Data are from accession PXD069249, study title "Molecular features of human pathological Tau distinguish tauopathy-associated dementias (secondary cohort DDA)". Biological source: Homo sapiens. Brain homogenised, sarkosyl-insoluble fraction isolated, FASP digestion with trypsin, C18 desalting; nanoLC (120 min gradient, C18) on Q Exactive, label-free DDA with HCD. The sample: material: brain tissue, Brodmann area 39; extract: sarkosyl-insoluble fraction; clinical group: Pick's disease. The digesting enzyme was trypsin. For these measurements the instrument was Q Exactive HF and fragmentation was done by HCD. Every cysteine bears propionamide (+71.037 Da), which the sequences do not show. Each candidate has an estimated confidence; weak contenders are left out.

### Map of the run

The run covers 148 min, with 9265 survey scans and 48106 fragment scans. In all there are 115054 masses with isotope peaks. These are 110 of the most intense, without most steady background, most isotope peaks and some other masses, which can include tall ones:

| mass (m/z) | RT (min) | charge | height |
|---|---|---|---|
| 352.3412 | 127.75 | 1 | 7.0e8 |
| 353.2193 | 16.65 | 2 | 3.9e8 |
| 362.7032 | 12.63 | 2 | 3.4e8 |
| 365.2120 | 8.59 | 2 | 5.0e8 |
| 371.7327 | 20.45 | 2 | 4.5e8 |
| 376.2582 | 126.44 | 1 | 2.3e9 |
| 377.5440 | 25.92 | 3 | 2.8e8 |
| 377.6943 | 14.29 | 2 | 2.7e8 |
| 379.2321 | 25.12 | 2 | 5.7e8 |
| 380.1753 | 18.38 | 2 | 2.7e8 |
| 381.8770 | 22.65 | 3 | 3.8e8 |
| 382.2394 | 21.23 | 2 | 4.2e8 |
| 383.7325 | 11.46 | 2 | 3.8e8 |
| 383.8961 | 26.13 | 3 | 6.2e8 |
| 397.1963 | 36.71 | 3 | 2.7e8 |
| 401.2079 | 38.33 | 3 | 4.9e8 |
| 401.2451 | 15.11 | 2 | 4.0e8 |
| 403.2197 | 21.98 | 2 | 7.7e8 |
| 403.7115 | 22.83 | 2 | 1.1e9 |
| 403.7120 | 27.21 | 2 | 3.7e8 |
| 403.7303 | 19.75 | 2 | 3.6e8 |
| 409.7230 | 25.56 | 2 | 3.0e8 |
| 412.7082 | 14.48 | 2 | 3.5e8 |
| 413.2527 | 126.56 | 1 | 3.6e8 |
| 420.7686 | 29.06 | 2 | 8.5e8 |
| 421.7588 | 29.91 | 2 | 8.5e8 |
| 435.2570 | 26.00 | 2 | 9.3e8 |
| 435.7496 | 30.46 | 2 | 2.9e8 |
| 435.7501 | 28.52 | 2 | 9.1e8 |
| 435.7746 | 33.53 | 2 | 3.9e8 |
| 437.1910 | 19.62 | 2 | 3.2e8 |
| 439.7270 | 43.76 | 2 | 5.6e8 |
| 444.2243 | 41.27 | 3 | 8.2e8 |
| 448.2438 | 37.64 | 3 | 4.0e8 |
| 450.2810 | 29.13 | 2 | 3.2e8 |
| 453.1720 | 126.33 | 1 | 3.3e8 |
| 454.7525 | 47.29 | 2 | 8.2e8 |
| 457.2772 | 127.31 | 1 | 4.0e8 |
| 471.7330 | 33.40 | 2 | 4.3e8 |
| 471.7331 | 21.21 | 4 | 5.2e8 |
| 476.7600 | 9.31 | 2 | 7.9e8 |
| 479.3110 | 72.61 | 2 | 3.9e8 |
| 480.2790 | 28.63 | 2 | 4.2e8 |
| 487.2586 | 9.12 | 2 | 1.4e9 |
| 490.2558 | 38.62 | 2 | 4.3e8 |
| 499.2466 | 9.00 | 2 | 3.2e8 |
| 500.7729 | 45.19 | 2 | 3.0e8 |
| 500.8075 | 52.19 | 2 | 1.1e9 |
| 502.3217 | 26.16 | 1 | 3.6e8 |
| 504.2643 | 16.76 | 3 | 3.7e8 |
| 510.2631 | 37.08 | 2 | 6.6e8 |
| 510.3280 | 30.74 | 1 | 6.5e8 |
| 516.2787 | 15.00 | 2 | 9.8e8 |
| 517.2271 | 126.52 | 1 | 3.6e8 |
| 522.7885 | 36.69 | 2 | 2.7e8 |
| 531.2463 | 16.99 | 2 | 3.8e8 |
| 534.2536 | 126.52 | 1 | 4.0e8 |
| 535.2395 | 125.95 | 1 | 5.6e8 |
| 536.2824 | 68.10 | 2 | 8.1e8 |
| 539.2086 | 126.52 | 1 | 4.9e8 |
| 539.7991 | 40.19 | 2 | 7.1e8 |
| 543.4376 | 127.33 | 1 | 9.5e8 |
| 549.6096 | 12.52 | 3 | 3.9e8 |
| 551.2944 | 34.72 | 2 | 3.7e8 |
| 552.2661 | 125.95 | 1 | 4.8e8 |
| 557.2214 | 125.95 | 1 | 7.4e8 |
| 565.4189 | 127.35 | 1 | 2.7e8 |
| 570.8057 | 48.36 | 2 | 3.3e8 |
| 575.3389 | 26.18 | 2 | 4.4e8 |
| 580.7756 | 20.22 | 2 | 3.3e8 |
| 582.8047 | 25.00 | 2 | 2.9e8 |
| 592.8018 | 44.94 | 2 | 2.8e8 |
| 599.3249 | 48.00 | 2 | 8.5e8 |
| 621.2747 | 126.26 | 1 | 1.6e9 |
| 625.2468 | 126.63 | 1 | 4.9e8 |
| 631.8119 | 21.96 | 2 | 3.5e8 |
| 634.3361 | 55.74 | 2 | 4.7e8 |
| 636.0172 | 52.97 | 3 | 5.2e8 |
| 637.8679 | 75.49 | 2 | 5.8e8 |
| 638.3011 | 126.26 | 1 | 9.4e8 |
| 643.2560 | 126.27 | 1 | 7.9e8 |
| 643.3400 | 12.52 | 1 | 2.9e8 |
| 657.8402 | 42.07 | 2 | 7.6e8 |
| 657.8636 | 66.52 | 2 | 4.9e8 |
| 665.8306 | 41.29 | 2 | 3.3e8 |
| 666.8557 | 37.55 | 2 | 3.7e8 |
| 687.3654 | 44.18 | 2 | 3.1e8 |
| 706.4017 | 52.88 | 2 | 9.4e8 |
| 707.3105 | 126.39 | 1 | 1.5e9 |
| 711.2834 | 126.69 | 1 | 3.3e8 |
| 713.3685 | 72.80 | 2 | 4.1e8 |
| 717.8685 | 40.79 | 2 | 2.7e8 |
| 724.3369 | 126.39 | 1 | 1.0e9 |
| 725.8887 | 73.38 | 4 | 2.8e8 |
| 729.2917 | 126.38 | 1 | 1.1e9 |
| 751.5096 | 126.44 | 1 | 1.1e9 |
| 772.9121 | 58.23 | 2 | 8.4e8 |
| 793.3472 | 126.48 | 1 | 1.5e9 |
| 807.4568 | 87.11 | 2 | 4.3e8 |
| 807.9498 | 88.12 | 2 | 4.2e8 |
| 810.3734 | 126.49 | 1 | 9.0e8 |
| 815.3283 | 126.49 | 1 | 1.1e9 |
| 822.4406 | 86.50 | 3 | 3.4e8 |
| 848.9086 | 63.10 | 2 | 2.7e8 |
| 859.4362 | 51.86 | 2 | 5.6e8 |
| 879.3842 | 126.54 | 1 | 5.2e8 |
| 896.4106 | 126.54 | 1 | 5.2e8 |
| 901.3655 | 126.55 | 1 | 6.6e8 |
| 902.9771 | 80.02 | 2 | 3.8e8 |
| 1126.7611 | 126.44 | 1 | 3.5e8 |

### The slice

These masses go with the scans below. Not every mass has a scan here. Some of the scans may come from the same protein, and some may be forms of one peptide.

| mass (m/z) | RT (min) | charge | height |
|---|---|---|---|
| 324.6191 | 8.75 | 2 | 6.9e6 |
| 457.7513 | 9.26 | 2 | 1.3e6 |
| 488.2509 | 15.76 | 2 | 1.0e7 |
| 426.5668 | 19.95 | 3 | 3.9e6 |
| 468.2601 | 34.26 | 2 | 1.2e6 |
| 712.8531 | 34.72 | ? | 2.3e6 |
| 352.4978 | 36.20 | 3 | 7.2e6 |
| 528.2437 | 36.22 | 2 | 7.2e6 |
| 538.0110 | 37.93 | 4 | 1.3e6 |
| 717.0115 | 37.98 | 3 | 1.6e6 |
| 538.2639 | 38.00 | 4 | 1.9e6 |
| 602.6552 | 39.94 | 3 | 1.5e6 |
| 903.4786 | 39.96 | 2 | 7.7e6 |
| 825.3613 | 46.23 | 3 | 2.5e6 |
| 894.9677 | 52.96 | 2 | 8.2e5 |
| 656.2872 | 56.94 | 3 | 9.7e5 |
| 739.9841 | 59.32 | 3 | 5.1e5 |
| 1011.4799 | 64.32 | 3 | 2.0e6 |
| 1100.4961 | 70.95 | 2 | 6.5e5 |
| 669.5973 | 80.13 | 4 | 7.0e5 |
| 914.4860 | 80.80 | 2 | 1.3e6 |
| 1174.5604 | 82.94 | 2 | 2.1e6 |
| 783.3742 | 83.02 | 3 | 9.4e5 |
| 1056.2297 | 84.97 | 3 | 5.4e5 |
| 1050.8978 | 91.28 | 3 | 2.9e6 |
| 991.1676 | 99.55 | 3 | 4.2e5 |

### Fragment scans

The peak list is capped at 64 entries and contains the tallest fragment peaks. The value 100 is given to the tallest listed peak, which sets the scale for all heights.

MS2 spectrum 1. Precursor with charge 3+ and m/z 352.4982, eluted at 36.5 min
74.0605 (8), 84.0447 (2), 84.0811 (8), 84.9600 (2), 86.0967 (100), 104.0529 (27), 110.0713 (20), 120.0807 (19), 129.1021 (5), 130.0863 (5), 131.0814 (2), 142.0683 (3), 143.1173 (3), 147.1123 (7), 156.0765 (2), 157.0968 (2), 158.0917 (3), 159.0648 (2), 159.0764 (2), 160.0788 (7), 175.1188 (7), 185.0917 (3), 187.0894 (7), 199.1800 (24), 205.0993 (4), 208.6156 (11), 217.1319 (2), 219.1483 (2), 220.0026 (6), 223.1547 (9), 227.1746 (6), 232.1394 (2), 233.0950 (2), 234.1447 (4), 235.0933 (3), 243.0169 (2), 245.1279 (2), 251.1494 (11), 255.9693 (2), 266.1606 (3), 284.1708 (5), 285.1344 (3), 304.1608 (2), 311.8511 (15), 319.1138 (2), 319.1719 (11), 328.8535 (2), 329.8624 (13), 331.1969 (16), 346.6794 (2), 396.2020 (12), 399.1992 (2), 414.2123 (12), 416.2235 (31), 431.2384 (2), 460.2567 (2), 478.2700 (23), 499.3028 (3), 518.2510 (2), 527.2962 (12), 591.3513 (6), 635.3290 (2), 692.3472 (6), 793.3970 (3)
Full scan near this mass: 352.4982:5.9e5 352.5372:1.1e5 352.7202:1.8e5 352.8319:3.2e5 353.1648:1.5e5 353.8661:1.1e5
What it could be:
1. MMTGGFFHK (confidence 99%)
Assignments: 147.1123 [y1], 74.0605 [y1++], 284.1708 [y2], 431.2384 [y3], 635.3290 [y5], 692.3472 [y6], 346.6794 [y6++], 793.3970 [y7], 129.1021 [y1-H2O], 130.0863 [y1-NH3], 266.1606 [y2-H2O], 414.2123 [y3-NH3], 235.0933 [a2], 84.0811 [Imm-K-NH3], 104.0529 [Imm-M], 110.0713 [Imm-H], 120.0807 [Imm-F]

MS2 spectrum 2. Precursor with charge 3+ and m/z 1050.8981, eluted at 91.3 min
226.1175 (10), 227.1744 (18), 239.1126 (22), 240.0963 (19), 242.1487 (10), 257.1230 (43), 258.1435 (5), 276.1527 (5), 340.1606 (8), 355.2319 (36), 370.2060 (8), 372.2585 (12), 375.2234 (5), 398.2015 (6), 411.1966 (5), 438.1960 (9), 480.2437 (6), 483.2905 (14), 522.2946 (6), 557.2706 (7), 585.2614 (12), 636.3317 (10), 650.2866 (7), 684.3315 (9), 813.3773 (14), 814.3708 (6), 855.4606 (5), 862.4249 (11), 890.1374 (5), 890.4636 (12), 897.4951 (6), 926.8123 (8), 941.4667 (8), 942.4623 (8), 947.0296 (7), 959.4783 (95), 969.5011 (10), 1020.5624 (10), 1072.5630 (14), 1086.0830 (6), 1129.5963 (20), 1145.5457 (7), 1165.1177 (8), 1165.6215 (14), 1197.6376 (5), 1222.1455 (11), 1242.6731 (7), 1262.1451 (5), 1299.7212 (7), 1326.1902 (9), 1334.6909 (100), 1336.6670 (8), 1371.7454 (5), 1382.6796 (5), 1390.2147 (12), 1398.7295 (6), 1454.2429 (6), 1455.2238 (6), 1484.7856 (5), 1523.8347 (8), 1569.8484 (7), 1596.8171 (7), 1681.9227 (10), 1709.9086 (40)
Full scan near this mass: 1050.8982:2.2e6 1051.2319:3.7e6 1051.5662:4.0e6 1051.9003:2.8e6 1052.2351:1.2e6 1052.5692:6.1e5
What it could be:
1. LIQQPQNASMFVNRPALGILPPENFVEK (confidence 99%)
Assignments: 276.1527 [y2], 375.2234 [y3], 522.2946 [y4], 636.3317 [y5], 862.4249 [y7], 959.4783 [y8], 480.2437 [y8++], 1072.5630 [y9], 1242.6731 [y11], 1523.8347 [y14], 897.4951 [y16++], 947.0296 [y17++], 1020.5624 [y18++], 1086.0830 [y19++], 1129.5963 [y20++], 1165.1177 [y21++], 1222.1455 [y22++], 1334.6909 [y24++], 1398.7295 [y25++], 227.1744 [b2], 355.2319 [b3], 483.2905 [b4], 258.1435 [y2-H2O], 941.4667 [y8-H2O], 1326.1902 [y24-NH3++], 1390.2147 [y25-NH3++], 1454.2429 [y26-NH3++], 226.1175 [internal QP], 242.1487 [internal IQ], 257.1230 [internal QQ], 340.1606 [internal PQN], 370.2060 [internal IQQ], 411.1966 [internal PQNA], 438.1960 [internal PPEN], 585.2614 [internal PPENF], 684.3315 [internal PPENFV], 942.4623 [y8-H2O M+1], 1165.6215 [y21++ M+1]

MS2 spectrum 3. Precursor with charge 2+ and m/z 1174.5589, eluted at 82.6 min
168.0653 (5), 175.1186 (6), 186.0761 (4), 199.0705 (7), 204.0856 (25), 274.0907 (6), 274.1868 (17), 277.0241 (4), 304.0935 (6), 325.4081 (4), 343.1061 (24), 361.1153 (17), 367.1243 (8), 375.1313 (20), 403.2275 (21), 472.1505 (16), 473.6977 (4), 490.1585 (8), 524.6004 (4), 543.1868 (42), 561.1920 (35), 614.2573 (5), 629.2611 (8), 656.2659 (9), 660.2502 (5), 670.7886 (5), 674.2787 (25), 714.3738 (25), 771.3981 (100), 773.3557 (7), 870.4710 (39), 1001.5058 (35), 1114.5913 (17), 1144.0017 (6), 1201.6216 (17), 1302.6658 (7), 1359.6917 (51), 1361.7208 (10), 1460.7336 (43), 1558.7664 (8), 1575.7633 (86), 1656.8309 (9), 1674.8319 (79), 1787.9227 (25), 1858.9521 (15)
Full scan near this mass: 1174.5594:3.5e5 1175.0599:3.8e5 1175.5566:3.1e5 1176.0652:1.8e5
What it could be:
1. EGCEAIVDTGTSLMVGPVDEVR (confidence 99%)
Assignments: 175.1186 [y1], 274.1868 [y2], 403.2275 [y3], 714.3738 [y6], 771.3981 [y7], 870.4710 [y8], 1001.5058 [y9], 1114.5913 [y10], 1201.6216 [y11], 1302.6658 [y12], 1359.6917 [y13], 1460.7336 [y14], 1575.7633 [y15], 1674.8319 [y16], 1787.9227 [y17], 1858.9521 [y18], 361.1153 [b3], 490.1585 [b4], 561.1920 [b5], 674.2787 [b6], 1656.8309 [y16-H2O], 343.1061 [b3-H2O], 472.1505 [b4-H2O], 543.1868 [b5-H2O], 656.2659 [b6-H2O], 304.0935 [internal CE], 375.1313 [internal CEA]

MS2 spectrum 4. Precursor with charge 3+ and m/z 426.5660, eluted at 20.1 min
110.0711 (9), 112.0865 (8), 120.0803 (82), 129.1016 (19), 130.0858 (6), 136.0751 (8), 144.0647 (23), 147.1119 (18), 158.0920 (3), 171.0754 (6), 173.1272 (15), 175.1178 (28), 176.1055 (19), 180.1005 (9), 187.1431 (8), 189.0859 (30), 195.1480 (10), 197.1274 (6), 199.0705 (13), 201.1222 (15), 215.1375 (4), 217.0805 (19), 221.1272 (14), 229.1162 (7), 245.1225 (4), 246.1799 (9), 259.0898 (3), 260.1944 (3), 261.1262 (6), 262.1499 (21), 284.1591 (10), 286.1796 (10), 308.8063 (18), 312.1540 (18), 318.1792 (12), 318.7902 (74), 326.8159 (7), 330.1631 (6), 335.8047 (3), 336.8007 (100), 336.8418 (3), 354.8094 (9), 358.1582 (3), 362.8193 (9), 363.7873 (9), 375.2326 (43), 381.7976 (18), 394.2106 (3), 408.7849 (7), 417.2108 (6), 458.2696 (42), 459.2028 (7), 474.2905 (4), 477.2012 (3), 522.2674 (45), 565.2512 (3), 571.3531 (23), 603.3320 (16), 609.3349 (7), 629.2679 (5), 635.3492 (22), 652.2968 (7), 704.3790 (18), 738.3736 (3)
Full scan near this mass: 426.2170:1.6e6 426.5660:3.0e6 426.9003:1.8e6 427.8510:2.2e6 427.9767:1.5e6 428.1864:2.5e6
What it could be: not identified

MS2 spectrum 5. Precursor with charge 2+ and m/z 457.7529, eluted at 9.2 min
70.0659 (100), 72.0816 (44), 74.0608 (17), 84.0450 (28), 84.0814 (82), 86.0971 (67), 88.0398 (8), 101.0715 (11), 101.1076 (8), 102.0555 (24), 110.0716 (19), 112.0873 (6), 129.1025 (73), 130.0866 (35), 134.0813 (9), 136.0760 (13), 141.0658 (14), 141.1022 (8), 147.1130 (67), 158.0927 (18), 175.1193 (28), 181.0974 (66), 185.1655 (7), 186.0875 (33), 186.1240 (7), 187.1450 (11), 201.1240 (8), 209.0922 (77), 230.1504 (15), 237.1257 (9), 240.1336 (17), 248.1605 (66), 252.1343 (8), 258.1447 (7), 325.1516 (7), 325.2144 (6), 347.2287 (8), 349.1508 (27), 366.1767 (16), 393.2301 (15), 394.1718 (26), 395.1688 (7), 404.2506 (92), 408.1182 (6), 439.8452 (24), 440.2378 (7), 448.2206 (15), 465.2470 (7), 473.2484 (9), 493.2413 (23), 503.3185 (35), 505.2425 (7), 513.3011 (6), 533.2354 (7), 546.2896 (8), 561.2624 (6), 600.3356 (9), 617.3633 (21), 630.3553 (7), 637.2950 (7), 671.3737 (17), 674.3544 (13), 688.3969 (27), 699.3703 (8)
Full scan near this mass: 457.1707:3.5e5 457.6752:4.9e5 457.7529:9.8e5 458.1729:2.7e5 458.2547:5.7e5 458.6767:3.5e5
What it could be:
1. EPANVGVTK (confidence 99%)
Assignments: 147.1130 [y1], 248.1605 [y2], 347.2287 [y3], 404.2506 [y4], 503.3185 [y5], 617.3633 [y6], 688.3969 [y7], 393.2301 [y8++], 129.1025 [y1-H2O], 130.0866 [y1-NH3], 230.1504 [y2-H2O], 600.3356 [y6-NH3], 671.3737 [y7-NH3], 209.0922 [b2-H2O], 394.1718 [b4-H2O], 493.2413 [b5-H2O], 102.0555 [a1], 158.0927 [internal AN-CO], 186.0875 [internal AN], 201.1240 [internal VT], 240.1336 [internal GVT-H2O], 258.1447 [internal GVT], 70.0659 [Imm-P], 72.0816 [Imm-V], 74.0608 [Imm-T], 84.0450 [Imm-E-H2O], 84.0814 [Imm-K-NH3], 101.1076 [Imm-K]

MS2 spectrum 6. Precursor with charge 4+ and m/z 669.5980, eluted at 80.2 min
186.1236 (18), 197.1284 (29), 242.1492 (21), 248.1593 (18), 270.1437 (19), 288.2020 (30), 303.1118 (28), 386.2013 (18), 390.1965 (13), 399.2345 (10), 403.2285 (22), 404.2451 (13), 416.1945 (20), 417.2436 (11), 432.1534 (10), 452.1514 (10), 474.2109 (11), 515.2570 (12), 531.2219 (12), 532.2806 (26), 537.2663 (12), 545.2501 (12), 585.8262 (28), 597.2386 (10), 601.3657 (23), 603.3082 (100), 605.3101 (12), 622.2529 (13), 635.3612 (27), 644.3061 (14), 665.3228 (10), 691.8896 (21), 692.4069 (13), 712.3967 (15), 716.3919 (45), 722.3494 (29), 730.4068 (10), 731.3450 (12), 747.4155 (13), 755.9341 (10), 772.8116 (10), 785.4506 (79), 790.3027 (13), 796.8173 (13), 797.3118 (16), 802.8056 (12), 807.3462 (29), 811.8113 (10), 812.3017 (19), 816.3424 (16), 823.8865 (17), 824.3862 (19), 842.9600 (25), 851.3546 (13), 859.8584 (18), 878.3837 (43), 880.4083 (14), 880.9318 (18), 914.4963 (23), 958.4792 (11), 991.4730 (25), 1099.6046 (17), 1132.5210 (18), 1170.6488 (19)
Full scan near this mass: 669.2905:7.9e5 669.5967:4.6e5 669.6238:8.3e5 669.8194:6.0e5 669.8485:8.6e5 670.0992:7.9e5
What it could be:
1. SKEEAFDAICQLVAGKEPANVGVTK (confidence 99%)
Assignments: 248.1593 [y2], 404.2451 [y4], 785.4506 [y8], 914.4963 [y9], 1099.6046 [y11], 1170.6488 [y12], 585.8262 [y12++], 635.3612 [y13++], 755.9341 [y15++], 842.9600 [y16++], 474.2109 [b4], 545.2501 [b5], 807.3462 [b7], 878.3837 [b8], 991.4730 [b9], 747.4155 [y15-NH3++], 386.2013 [internal AGKE], 416.1945 [internal ICQ]

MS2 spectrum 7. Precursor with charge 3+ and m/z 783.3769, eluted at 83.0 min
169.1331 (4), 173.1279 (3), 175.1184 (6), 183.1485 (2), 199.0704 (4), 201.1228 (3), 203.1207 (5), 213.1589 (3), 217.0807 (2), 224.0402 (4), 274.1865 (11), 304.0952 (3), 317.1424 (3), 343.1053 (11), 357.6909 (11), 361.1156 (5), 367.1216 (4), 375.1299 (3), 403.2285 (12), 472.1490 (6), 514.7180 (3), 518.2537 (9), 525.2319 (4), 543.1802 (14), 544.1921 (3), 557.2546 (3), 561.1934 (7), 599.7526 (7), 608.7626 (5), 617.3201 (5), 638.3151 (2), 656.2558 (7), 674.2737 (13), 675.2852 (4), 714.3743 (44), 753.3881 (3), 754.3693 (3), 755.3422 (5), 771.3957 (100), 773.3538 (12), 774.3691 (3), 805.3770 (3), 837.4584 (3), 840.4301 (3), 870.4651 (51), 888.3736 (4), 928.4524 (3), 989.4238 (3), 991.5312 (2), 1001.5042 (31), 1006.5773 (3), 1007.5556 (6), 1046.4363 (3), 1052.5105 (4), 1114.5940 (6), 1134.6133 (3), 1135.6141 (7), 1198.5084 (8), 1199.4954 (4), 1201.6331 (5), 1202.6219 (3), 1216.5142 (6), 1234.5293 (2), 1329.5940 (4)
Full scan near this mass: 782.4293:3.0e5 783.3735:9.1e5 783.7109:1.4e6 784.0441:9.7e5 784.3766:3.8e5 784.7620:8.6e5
Same neutral mass as scan 3, in a different charge state and at about the same time. The peaks in common include that scan's y2, y3, y6, y7, y8, y9, y10 and y11.
What it could be:
1. EGCEAIVDTGTSLMVGPVDEVR (confidence 99%)
Assignments: 175.1184 [y1], 274.1865 [y2], 403.2285 [y3], 518.2537 [y4], 617.3201 [y5], 714.3743 [y6], 357.6909 [y6++], 771.3957 [y7], 870.4651 [y8], 1001.5042 [y9], 1114.5940 [y10], 1201.6331 [y11], 361.1156 [b3], 561.1934 [b5], 674.2737 [b6], 773.3538 [b7], 888.3736 [b8], 989.4238 [b9], 1046.4363 [b10], 1234.5293 [b12], 753.3881 [y7-H2O], 754.3693 [y7-NH3], 343.1053 [b3-H2O], 472.1490 [b4-H2O], 543.1802 [b5-H2O], 755.3422 [b7-H2O], 1216.5142 [b12-H2O], 1329.5940 [b13-H2O], 173.1279 [internal SL-CO], 199.0704 [internal DT-H2O], 201.1228 [internal SL], 213.1589 [internal IV], 217.0807 [internal DT], 304.0952 [internal CE], 375.1299 [internal CEA]

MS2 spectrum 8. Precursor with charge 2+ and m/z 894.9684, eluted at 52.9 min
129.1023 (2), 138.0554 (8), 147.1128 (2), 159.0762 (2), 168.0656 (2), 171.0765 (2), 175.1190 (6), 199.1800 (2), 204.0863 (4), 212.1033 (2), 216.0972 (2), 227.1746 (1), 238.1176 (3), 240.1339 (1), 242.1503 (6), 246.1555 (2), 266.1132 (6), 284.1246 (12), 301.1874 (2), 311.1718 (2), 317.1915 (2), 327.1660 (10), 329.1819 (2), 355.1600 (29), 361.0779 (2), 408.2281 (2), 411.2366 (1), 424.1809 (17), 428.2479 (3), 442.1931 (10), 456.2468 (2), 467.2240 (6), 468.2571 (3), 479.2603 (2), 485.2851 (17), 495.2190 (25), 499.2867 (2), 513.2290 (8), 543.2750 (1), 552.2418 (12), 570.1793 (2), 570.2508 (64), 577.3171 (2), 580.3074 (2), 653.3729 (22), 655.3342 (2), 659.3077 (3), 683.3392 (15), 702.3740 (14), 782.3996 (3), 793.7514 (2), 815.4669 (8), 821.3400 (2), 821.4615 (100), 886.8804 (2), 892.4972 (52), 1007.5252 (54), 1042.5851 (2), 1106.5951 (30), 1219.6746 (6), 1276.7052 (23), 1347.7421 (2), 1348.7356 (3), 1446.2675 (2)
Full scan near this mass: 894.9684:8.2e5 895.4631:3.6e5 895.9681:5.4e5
What it could be:
1. [-17.0265]-QTAASAGLVDAPAPAPAAAR (confidence 99%)
Assignments: 175.1190 [y1], 246.1555 [y2], 317.1915 [y3], 485.2851 [y5], 653.3729 [y7], 821.4615 [y9], 892.4972 [y10], 1007.5252 [y11], 1106.5951 [y12], 1219.6746 [y13], 1276.7052 [y14], 1347.7421 [y15], 284.1246 [b3], 355.1600 [b4], 442.1931 [b5], 513.2290 [b6], 570.2508 [b7], 683.3392 [b8], 782.3996 [b9], 468.2571 [y5-NH3], 266.1132 [b3-H2O], 424.1809 [b5-H2O], 495.2190 [b6-H2O], 552.2418 [b7-H2O], 327.1660 [a4], 159.0762 [internal AS], 216.0972 [internal SAG], 240.1339 [internal APA], 242.1503 [internal AGL], 311.1718 [internal APAA], 329.1819 [internal SAGL], 479.2603 [internal PAPAAA], 1348.7356 [y15 M+1]

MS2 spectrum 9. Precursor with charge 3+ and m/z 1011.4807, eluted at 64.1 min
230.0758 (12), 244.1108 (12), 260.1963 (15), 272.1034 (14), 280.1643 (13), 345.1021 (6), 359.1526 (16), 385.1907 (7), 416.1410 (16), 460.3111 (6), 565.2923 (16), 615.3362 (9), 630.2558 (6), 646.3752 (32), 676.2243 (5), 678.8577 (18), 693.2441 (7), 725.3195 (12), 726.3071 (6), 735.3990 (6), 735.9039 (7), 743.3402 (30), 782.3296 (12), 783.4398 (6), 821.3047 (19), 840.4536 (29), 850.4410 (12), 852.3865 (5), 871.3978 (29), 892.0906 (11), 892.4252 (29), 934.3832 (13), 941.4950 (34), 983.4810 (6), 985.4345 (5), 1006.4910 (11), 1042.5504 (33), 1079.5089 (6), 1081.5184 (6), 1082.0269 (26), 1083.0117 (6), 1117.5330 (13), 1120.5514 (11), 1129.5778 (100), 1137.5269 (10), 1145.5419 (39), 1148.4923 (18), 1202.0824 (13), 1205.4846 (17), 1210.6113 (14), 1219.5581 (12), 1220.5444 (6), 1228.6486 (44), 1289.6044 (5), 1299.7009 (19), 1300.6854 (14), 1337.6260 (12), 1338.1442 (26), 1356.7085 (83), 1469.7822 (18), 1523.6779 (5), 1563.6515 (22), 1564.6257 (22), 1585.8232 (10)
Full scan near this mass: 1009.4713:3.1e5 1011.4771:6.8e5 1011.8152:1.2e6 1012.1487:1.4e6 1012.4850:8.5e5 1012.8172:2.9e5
What it could be:
1. VGDSPCLGAGGYADNDIGAVSTTGHGESILK (confidence 99%)
Assignments: 260.1963 [y2], 460.3111 [y4], 646.3752 [y6], 783.4398 [y7], 840.4536 [y8], 941.4950 [y9], 1042.5504 [y10], 1129.5778 [y11], 565.2923 [y11++], 1228.6486 [y12], 1299.7009 [y13], 1356.7085 [y14], 678.8577 [y14++], 1469.7822 [y15], 735.3990 [y15++], 1081.5184 [y22++], 1145.5419 [y24++], 1202.0824 [y25++], 1337.6260 [y27++], 359.1526 [b4], 630.2558 [b6], 743.3402 [b7], 871.3978 [b9], 985.4345 [b11], 1148.4923 [b12], 1219.5581 [b13], 1563.6515 [b16], 725.3195 [b7-H2O], 230.0758 [internal DN], 244.1108 [internal PC-CO], 272.1034 [internal PC], 345.1021 [internal DND], 385.1907 [internal PCL], 416.1410 [internal ADND], 735.9039 [y15++ M+1]

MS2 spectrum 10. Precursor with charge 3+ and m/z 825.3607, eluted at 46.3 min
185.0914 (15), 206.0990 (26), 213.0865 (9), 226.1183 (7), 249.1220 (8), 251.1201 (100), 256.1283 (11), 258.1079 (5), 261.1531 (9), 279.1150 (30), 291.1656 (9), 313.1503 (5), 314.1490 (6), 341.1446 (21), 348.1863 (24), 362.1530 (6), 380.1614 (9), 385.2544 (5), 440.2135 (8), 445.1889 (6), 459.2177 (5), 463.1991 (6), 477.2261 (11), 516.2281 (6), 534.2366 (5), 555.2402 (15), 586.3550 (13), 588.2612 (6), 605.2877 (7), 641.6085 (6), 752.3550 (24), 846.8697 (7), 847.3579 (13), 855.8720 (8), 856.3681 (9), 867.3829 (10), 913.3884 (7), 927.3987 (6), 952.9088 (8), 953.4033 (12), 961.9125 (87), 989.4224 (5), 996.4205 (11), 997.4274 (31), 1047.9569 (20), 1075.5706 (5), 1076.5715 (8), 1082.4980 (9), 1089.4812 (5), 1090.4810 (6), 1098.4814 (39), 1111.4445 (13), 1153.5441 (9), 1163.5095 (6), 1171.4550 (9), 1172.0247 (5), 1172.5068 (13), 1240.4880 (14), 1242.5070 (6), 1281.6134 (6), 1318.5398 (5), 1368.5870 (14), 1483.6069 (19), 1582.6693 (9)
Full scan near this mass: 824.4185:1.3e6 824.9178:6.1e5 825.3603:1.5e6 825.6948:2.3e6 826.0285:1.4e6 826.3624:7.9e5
What it could be:
1. MFTTAPDQVDKEDEDFQESNK (confidence 99%)
Assignments: 261.1531 [y2], 348.1863 [y3], 477.2261 [y4], 605.2877 [y5], 752.3550 [y6], 867.3829 [y7], 996.4205 [y8], 1111.4445 [y9], 1240.4880 [y10], 1368.5870 [y11], 1483.6069 [y12], 1582.6693 [y13], 855.8720 [y14++], 913.3884 [y15++], 961.9125 [y16++], 997.4274 [y17++], 1047.9569 [y18++], 1098.4814 [y19++], 1172.0247 [y20++], 279.1150 [b2], 380.1614 [b3], 459.2177 [y4-H2O], 588.2612 [y5-NH3], 846.8697 [y14-H2O++], 847.3579 [y14-NH3++], 952.9088 [y16-H2O++], 953.4033 [y16-NH3++], 1089.4812 [y19-H2O++], 1163.5095 [y20-NH3++], 362.1530 [b3-H2O], 463.1991 [b4-H2O], 534.2366 [b5-H2O], 251.1201 [a2], 185.0914 [internal PD-CO], 213.0865 [internal PD], 249.1220 [internal FT], 258.1079 [internal QE], 341.1446 [internal PDQ], 440.2135 [internal PDQV], 555.2402 [internal PDQVD], 856.3681 [y14++ M+1]

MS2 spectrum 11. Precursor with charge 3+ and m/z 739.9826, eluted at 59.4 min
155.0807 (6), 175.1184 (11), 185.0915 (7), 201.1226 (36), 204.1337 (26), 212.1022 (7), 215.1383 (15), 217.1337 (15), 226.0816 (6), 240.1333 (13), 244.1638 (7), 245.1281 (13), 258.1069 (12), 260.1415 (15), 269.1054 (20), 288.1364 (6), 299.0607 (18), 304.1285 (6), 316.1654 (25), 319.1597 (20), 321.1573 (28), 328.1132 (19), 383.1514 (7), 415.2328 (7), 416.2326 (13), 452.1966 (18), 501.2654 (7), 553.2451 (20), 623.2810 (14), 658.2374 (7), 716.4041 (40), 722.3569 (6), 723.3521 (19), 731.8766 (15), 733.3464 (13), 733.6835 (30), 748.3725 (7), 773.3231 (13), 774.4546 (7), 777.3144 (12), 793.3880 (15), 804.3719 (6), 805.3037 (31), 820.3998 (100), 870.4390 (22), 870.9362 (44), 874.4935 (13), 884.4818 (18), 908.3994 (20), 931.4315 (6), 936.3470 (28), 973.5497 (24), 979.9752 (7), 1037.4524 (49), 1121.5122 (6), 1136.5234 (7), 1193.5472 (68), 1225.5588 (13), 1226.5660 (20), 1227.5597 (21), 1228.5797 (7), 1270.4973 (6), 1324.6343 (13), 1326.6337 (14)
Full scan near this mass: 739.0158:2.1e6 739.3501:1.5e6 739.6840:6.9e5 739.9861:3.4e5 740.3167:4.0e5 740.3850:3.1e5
What it could be:
1. MHSMNGFMYGNQPGLTMCK (confidence 99%)
Assignments: 321.1573 [y2], 452.1966 [y3], 553.2451 [y4], 723.3521 [y6], 820.3998 [y7], 269.1054 [b2], 658.2374 [b6], 805.3037 [b7], 936.3470 [b8], 304.1285 [y2-NH3], 931.4315 [y8-NH3], 777.3144 [a7]

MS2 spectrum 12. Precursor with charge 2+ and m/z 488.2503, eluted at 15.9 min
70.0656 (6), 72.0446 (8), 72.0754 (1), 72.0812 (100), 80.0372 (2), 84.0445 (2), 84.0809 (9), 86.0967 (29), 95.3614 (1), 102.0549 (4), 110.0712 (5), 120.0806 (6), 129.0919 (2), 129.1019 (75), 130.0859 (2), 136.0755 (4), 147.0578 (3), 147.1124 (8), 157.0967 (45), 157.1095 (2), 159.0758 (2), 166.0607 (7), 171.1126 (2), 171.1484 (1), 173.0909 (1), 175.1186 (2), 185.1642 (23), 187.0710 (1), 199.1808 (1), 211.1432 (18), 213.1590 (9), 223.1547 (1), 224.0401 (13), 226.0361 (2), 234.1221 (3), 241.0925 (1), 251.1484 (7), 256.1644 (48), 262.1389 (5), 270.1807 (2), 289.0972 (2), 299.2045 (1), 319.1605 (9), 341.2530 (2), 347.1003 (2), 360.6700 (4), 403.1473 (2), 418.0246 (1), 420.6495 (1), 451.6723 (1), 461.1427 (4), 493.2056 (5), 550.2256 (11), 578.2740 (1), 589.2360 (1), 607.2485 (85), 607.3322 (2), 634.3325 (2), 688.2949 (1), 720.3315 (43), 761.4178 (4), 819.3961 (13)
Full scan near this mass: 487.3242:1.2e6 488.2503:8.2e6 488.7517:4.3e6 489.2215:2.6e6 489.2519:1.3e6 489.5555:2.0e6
What it could be:
1. GVVLGGCGDK (confidence 99%)
Assignments: 147.1124 [y1], 262.1389 [y2], 319.1605 [y3], 493.2056 [y4], 550.2256 [y5], 607.2485 [y6], 720.3315 [y7], 360.6700 [y7++], 819.3961 [y8], 157.0967 [b2], 256.1644 [b3], 130.0859 [y1-NH3], 589.2360 [y6-H2O], 129.1019 [a2], 171.1126 [internal LG], 185.1642 [internal VL-CO], 213.1590 [internal VL], 270.1807 [internal VLG], 289.0972 [internal GGC], 347.1003 [internal CGD], 72.0812 [Imm-V], 84.0809 [Imm-K-NH3], 86.0967 [Imm-L/I]

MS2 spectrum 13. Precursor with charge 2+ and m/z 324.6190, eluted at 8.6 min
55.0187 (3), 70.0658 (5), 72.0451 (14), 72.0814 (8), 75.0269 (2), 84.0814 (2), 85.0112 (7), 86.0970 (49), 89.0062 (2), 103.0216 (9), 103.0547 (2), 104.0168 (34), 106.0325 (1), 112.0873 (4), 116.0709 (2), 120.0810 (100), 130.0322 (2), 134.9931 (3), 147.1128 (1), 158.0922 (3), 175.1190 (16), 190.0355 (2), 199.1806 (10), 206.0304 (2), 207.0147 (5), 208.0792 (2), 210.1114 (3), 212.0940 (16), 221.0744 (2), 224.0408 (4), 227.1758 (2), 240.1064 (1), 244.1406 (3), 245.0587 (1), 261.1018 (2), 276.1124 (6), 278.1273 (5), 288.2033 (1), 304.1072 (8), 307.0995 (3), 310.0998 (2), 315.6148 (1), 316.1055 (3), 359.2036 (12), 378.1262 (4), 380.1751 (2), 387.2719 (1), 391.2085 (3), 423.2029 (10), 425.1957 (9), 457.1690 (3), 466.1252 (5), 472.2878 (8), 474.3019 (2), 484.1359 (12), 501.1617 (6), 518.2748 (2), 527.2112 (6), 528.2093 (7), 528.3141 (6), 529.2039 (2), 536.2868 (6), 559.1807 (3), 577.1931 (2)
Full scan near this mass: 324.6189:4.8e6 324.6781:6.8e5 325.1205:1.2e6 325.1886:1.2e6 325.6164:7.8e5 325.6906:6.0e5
What it could be: none found

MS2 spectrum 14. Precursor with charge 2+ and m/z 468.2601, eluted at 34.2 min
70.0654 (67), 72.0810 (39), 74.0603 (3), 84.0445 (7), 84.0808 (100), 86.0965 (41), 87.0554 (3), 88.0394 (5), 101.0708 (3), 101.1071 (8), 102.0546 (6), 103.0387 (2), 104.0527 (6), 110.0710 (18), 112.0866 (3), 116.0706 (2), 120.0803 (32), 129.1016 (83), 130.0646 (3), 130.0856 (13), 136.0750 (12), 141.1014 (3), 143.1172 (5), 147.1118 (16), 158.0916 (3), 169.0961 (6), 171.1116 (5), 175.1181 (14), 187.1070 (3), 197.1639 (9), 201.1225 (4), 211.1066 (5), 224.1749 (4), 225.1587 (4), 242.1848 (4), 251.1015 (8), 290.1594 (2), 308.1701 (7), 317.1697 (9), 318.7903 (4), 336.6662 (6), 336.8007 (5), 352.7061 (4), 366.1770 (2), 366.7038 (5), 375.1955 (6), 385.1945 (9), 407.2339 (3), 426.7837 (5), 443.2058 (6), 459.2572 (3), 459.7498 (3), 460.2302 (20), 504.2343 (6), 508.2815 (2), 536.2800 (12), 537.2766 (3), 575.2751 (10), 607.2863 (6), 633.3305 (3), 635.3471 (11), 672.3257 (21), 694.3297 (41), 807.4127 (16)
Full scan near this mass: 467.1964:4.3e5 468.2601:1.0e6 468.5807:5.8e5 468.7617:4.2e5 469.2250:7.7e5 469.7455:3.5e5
What it could be:
1. KLSFPMGR (confidence 99%)
Assignments: 175.1181 [y1], 460.2302 [y4], 694.3297 [y6], 807.4127 [y7], 242.1848 [b2], 158.0916 [y1-NH3], 443.2058 [y4-NH3], 224.1749 [b2-H2O], 225.1587 [b2-NH3], 101.1071 [a1], 70.0654 [Imm-P], 84.0808 [Imm-K-NH3], 86.0965 [Imm-L/I], 104.0527 [Imm-M], 112.0866 [Imm-R-NH3], 120.0803 [Imm-F]

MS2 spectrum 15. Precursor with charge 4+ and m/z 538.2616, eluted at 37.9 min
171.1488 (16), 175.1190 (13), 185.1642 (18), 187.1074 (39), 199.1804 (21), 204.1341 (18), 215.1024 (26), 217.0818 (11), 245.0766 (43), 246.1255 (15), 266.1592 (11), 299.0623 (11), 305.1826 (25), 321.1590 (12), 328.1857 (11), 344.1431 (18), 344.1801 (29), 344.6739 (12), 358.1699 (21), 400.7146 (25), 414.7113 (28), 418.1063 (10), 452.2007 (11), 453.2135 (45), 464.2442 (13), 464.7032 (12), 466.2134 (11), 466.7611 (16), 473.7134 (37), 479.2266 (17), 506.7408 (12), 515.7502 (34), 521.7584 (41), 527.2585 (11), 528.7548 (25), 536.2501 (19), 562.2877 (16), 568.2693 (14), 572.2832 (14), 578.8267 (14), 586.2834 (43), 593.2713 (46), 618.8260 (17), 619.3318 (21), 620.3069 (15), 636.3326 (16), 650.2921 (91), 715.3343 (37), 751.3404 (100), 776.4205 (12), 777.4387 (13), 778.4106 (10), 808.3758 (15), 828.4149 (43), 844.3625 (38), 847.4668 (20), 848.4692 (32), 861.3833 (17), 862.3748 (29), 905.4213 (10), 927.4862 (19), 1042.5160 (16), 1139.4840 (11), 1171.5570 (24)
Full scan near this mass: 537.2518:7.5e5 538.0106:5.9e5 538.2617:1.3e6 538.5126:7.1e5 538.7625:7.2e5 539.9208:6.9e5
What it could be:
1. KHGCAFLVDEVQTGGGCTGK at M+1 (confidence 99%)
Assignments: 204.1341 [y2], 305.1826 [y3], 479.2266 [y4], 536.2501 [y5], 593.2713 [y6], 650.2921 [y7], 751.3404 [y8], 266.1592 [b2], 568.2693 [b5], 715.3343 [b6], 358.1699 [b6++], 828.4149 [b7], 414.7113 [b7++], 927.4862 [b8], 464.2442 [b8++], 1042.5160 [b9], 521.7584 [b9++], 1171.5570 [b10], 586.2834 [b10++], 187.1074 [y2-NH3], 861.3833 [y9-H2O], 862.3748 [y9-NH3], 905.4213 [y17-NH3++], 215.1024 [internal VD], 217.0818 [internal DE-CO], 245.0766 [internal DE], 328.1857 [internal LVD], 344.1431 [internal VDE]

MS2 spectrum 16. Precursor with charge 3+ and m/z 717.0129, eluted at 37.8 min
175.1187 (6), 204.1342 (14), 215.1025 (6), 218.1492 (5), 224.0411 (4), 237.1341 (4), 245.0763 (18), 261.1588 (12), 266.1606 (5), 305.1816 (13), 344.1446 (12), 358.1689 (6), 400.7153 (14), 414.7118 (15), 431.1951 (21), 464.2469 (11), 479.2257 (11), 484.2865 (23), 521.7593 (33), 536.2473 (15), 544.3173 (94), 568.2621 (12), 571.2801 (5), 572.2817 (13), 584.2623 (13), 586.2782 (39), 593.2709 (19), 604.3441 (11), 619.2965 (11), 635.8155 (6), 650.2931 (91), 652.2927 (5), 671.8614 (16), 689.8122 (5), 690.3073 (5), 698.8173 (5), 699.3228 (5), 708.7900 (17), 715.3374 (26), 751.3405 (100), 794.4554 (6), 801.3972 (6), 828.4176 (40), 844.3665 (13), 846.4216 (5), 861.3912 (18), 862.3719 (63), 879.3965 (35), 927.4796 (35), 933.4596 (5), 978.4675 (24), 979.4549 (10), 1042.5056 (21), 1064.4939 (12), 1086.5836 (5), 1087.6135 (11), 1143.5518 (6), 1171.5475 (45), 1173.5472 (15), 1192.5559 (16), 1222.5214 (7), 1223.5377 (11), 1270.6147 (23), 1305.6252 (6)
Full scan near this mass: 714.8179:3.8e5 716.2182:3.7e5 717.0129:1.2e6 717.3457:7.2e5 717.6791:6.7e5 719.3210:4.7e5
What it could be:
1. KHGCAFLVDEVQTGGGCTGK (confidence 99%)
Assignments: 204.1342 [y2], 305.1816 [y3], 479.2257 [y4], 536.2473 [y5], 593.2709 [y6], 650.2931 [y7], 751.3405 [y8], 879.3965 [y9], 978.4675 [y10], 1222.5214 [y12], 266.1606 [b2], 568.2621 [b5], 715.3374 [b6], 358.1689 [b6++], 828.4176 [b7], 414.7118 [b7++], 927.4796 [b8], 464.2469 [b8++], 1042.5056 [b9], 521.7593 [b9++], 1171.5475 [b10], 586.2782 [b10++], 1270.6147 [b11], 635.8155 [b11++], 861.3912 [y9-H2O], 862.3719 [y9-NH3], 431.1951 [y9-H2O++], 652.2927 [y13-H2O++], 1143.5518 [a10], 215.1025 [internal VD], 245.0763 [internal DE], 261.1588 [internal FL], 344.1446 [internal VDE]

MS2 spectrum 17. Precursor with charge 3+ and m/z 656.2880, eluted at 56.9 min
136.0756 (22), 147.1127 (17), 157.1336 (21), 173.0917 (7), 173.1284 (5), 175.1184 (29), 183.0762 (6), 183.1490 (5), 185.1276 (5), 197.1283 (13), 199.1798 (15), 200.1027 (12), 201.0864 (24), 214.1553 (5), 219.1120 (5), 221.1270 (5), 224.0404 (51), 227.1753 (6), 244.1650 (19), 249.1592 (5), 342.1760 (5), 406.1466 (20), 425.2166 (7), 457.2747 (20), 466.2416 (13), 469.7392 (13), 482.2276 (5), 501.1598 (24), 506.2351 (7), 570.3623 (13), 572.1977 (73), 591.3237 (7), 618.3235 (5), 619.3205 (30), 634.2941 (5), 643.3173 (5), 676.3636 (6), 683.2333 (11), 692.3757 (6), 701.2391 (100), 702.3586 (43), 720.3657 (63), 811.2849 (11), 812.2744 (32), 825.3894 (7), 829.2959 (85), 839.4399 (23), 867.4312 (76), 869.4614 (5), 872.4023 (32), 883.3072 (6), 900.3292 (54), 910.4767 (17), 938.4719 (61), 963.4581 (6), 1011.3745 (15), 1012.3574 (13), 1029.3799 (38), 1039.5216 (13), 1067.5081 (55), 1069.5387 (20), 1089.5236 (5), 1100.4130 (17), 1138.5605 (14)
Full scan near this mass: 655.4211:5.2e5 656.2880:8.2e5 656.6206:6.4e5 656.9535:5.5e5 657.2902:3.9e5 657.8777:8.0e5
What it could be: no confident match

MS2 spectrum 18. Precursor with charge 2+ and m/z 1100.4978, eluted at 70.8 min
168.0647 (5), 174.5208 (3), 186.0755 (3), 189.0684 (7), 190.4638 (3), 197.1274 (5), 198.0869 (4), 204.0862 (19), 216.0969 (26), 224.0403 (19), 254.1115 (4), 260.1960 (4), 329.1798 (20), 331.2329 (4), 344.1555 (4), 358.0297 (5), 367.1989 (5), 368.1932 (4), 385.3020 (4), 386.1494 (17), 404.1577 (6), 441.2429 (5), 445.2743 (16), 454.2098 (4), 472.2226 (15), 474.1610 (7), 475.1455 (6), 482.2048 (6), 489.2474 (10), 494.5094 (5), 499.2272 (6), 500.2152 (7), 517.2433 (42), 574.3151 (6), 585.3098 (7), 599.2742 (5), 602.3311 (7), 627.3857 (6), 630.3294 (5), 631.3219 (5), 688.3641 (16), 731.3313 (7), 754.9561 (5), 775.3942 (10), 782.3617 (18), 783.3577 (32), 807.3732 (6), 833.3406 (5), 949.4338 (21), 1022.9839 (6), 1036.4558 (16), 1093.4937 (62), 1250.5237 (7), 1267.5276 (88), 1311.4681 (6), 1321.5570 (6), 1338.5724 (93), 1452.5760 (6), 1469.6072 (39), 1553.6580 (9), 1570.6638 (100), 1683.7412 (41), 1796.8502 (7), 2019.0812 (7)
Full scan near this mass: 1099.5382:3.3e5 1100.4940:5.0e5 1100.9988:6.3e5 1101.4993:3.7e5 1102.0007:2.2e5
What it could be:
1. GMSQLITMACGSCSNENALK (confidence 99%)
Assignments: 260.1960 [y2], 331.2329 [y3], 445.2743 [y4], 574.3151 [y5], 688.3641 [y6], 775.3942 [y7], 949.4338 [y8], 1036.4558 [y9], 1093.4937 [y10], 1267.5276 [y11], 1338.5724 [y12], 1469.6072 [y13], 1570.6638 [y14], 1683.7412 [y15], 1796.8502 [y16], 189.0684 [b2], 404.1577 [b4], 517.2433 [b5], 630.3294 [b6], 1250.5237 [y11-NH3], 1321.5570 [y12-NH3], 1452.5760 [y13-NH3], 1553.6580 [y14-NH3], 386.1494 [b4-H2O], 499.2272 [b5-H2O], 500.2152 [b5-NH3], 489.2474 [a5], 602.3311 [a6], 198.0869 [internal SQ-H2O], 216.0969 [internal SQ], 329.1798 [internal SQL]

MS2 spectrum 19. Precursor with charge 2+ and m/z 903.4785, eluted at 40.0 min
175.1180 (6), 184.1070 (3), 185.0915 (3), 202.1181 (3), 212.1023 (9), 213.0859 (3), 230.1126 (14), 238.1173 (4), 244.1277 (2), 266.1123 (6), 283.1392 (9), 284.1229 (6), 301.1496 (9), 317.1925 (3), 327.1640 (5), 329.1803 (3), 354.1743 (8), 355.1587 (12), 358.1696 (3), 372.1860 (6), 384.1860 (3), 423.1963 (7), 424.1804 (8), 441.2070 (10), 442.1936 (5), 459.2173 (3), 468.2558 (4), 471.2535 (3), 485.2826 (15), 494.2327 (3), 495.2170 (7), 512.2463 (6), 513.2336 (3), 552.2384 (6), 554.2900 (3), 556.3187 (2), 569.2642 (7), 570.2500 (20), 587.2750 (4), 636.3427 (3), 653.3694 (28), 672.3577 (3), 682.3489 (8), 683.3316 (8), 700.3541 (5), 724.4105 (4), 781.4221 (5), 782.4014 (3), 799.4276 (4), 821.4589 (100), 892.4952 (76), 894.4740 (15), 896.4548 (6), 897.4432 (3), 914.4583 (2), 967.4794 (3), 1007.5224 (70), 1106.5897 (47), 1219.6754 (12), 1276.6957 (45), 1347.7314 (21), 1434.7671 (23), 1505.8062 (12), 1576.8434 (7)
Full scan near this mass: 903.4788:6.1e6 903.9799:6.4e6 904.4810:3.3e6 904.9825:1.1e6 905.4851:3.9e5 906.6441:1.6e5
Relative to scan 8, this peptide measures about 17.02 Da heavier. Shared peaks include scan 8's y7, y9, y10, y11, y12, y13, y14 and y15. Shifted by that mass: that scan's b3 to 301.1496, b4 to 372.1860, b5 to 459.2173, b7 to 587.2750, b8 to 700.3541.
What it could be:
1. QTAASAGLVDAPAPAPAAAR (confidence 99%)
Assignments: 175.1180 [y1], 317.1925 [y3], 485.2826 [y5], 556.3187 [y6], 653.3694 [y7], 724.4105 [y8], 821.4589 [y9], 892.4952 [y10], 1007.5224 [y11], 1106.5897 [y12], 1219.6754 [y13], 1276.6957 [y14], 1347.7314 [y15], 1434.7671 [y16], 1505.8062 [y17], 1576.8434 [y18], 230.1126 [b2], 301.1496 [b3], 372.1860 [b4], 459.2173 [b5], 587.2750 [b7], 700.3541 [b8], 799.4276 [b9], 914.4583 [b10], 468.2558 [y5-NH3], 636.3427 [y7-NH3], 212.1023 [b2-H2O], 213.0859 [b2-NH3], 283.1392 [b3-H2O], 284.1229 [b3-NH3], 354.1743 [b4-H2O], 355.1587 [b4-NH3], 441.2070 [b5-H2O], 442.1936 [b5-NH3], 512.2463 [b6-H2O], 513.2336 [b6-NH3], 569.2642 [b7-H2O], 570.2500 [b7-NH3], 682.3489 [b8-H2O], 683.3316 [b8-NH3], 781.4221 [b9-H2O], 782.4014 [b9-NH3], 967.4794 [b11-H2O], 202.1181 [a2], 894.4740 [precursor-H2O++], 244.1277 [internal TAA], 329.1803 [internal SAGL]

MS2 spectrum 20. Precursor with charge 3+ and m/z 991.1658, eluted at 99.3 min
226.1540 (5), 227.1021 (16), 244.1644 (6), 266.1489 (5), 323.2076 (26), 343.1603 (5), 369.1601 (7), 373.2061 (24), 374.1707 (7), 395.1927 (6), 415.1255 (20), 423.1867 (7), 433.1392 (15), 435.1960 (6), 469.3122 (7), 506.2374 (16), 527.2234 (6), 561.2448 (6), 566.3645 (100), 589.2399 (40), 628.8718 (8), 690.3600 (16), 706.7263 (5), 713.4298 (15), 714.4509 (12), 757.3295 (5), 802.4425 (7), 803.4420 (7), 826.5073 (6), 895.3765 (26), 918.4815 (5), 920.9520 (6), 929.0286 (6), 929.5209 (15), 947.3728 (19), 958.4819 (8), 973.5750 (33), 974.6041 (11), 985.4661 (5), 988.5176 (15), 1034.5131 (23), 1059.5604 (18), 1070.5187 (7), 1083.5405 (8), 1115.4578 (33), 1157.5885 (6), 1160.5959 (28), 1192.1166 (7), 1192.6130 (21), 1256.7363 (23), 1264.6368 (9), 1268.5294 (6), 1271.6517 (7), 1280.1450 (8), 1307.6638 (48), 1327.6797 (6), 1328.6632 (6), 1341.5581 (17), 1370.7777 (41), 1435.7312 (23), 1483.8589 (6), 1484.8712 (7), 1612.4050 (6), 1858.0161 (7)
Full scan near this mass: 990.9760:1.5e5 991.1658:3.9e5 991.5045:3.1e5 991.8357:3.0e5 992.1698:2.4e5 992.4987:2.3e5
What it could be:
1. YGPPCPSCPAPEFLGGPSVFLFPPKPK (confidence 99%)
Assignments: 244.1644 [y2], 469.3122 [y4], 566.3645 [y5], 713.4298 [y6], 826.5073 [y7], 973.5750 [y8], 1256.7363 [y11], 628.8718 [y11++], 1370.7777 [y13], 1483.8589 [y14], 929.0286 [y17++], 1192.1166 [y22++], 1327.6797 [y24++], 589.2399 [b5], 947.3728 [b8], 1115.4578 [b10], 1341.5581 [b12], 226.1540 [y2-H2O], 561.2448 [a5], 227.1021 [internal PE], 266.1489 [internal PAP], 323.2076 [internal PPK], 369.1601 [internal PPC], 374.1707 [internal PEF], 395.1927 [internal PAPE], 527.2234 [internal PSCPA], 1484.8712 [y14 M+1]

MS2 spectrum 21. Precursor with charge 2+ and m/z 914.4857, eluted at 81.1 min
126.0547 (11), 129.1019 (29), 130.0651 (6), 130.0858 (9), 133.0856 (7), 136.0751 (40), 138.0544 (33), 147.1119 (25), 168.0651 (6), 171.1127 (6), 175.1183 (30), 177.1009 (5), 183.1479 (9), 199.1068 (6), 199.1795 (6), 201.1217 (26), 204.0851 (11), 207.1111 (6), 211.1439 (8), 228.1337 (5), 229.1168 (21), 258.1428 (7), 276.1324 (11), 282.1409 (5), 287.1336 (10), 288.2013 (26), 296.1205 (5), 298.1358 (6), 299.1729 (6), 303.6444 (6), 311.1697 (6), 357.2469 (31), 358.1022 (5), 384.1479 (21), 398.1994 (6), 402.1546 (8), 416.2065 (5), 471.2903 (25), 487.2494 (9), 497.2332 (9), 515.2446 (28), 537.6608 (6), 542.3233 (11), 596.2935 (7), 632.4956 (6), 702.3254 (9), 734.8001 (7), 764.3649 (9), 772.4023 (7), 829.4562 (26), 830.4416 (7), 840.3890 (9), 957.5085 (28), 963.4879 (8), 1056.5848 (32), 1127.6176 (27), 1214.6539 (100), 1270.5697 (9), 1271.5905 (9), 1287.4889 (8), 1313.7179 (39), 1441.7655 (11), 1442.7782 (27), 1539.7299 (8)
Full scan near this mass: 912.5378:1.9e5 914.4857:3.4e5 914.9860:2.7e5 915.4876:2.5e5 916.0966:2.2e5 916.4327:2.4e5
What it could be:
1. DLSAGAVSAVQCIANPIK (confidence 99%)
Assignments: 147.1119 [y1], 357.2469 [y3], 471.2903 [y4], 542.3233 [y5], 829.4562 [y7], 957.5085 [y8], 1056.5848 [y9], 1127.6176 [y10], 1214.6539 [y11], 1313.7179 [y12], 1441.7655 [y14], 229.1168 [b2], 515.2446 [b6], 129.1019 [y1-H2O], 130.0858 [y1-NH3], 298.1358 [b3-H2O], 497.2332 [b6-H2O], 596.2935 [b7-H2O], 201.1217 [a2], 487.2494 [a6], 171.1127 [internal AV], 183.1479 [internal PI-CO], 211.1439 [internal PI], 228.1337 [internal VQ], 258.1428 [internal AVS], 287.1336 [internal SAGA]

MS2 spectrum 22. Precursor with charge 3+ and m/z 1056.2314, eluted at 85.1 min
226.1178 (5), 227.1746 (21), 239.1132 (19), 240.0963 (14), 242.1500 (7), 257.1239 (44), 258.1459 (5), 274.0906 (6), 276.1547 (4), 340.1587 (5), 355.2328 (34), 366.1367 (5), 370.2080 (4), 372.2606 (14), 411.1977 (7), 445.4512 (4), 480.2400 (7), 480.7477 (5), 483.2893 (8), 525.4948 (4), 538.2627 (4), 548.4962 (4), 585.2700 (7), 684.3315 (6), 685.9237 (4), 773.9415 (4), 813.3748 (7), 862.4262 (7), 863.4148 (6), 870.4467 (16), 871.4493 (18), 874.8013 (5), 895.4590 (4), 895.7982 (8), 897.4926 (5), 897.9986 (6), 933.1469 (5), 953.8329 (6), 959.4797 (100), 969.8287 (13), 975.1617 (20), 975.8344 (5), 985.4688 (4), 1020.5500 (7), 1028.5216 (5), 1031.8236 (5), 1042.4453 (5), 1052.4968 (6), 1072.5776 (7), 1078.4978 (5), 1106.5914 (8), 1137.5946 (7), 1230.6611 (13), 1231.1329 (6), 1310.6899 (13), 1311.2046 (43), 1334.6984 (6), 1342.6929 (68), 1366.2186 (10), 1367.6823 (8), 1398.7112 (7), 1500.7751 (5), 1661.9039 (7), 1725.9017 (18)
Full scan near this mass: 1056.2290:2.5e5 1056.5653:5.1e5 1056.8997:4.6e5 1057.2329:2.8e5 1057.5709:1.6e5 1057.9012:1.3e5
Compared with scan 2, this peptide measures about 16.00 Da heavier. Shared peaks include scan 2's b2, b3, b4, y2, y7, y8, y8++ and y16++. Moved by the same mass, divided by the ion's charge: scan 2's y20++ to 1137.5946, y24++ to 1342.6929.
What it could be:
1. LIQQPQNASM[+15.9949]FVNRPALGILPPENFVEK (confidence 90%)
Assignments: 276.1547 [y2], 862.4262 [y7], 959.4797 [y8], 480.2400 [y8++], 897.4926 [y16++], 1137.5946 [y20++], 1342.6929 [y24++], 227.1746 [b2], 355.2328 [b3], 483.2893 [b4], 258.1459 [y2-H2O], 1310.6899 [y24-CH4SO++], 242.1500 [internal ALG], 340.1587 [internal PQN], 370.2080 [internal IQQ], 411.1977 [internal PQNA], 684.3315 [internal PPENFV], 897.9986 [y16++ M+1]

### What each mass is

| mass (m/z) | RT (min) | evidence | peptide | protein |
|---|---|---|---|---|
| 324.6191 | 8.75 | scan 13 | unlabelled | - |
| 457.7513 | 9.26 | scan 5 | EPANVGVTK | TPPP3 |
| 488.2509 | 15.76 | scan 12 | GVVLGGCGDK | ABAT |
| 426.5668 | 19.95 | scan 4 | unlabelled | - |
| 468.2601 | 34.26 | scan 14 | KLSFPMGR | SYNJ1 |
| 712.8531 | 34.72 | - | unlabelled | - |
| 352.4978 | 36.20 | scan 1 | MMTGGFFHK | ABAT |
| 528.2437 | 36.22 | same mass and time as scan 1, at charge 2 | MMTGGFFHK | ABAT |
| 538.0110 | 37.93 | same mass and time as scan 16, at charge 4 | KHGCAFLVDEVQTGGGCTGK | ABAT |
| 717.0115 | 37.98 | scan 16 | KHGCAFLVDEVQTGGGCTGK | ABAT |
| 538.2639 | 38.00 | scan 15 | KHGCAFLVDEVQTGGGCTGK at M+1 | ABAT |
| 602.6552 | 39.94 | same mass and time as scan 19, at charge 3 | QTAASAGLVDAPAPAPAAAR | SYN2 |
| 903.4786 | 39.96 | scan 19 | QTAASAGLVDAPAPAPAAAR | SYN2 |
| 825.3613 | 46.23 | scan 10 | MFTTAPDQVDKEDEDFQESNK | CP |
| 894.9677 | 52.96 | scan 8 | [-17.0265]-QTAASAGLVDAPAPAPAAAR | SYN2 |
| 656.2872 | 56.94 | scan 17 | unlabelled | - |
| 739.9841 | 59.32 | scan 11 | MHSMNGFMYGNQPGLTMCK | CP |
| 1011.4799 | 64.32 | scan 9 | VGDSPCLGAGGYADNDIGAVSTTGHGESILK | ASRGL1 |
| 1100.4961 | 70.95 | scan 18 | GMSQLITMACGSCSNENALK | ABAT |
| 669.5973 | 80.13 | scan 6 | SKEEAFDAICQLVAGKEPANVGVTK | TPPP3 |
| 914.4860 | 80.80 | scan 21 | DLSAGAVSAVQCIANPIK | ASRGL1 |
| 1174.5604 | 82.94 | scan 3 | EGCEAIVDTGTSLMVGPVDEVR | CTSD |
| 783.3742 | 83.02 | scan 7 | EGCEAIVDTGTSLMVGPVDEVR | CTSD |
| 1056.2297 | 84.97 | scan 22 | LIQQPQNASM[+15.9949]FVNRPALGILPPENFVEK | ABAT |
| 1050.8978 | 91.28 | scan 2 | LIQQPQNASMFVNRPALGILPPENFVEK | ABAT |
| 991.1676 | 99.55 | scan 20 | YGPPCPSCPAPEFLGGPSVFLFPPKPK | IGHG4 |

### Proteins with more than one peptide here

- Scans 1, 2, 12, 15, 16, 18 and 22: 5 peptides of 4-aminobutyrate aminotransferase, mitochondrial (ABAT, P80404). These scans cover residues 115-142, 154-173, 318-337, 359-367 and 461-470 of its 500 residues.
- Scans 5 and 6: 2 peptides of Tubulin polymerization-promoting protein family member 3 (TPPP3, Q9BW30). These scans cover residues 91-115 of its 176 residues.
- Scans 9 and 21: 2 peptides of Isoaspartyl peptidase/L-asparaginase (ASRGL1, Q7L266). These scans cover residues 86-103 and 197-227 of its 308 residues.
- Scans 10 and 11: 2 peptides of Ceruloplasmin (CP, P00450). These scans cover residues 599-638 of its 1065 residues.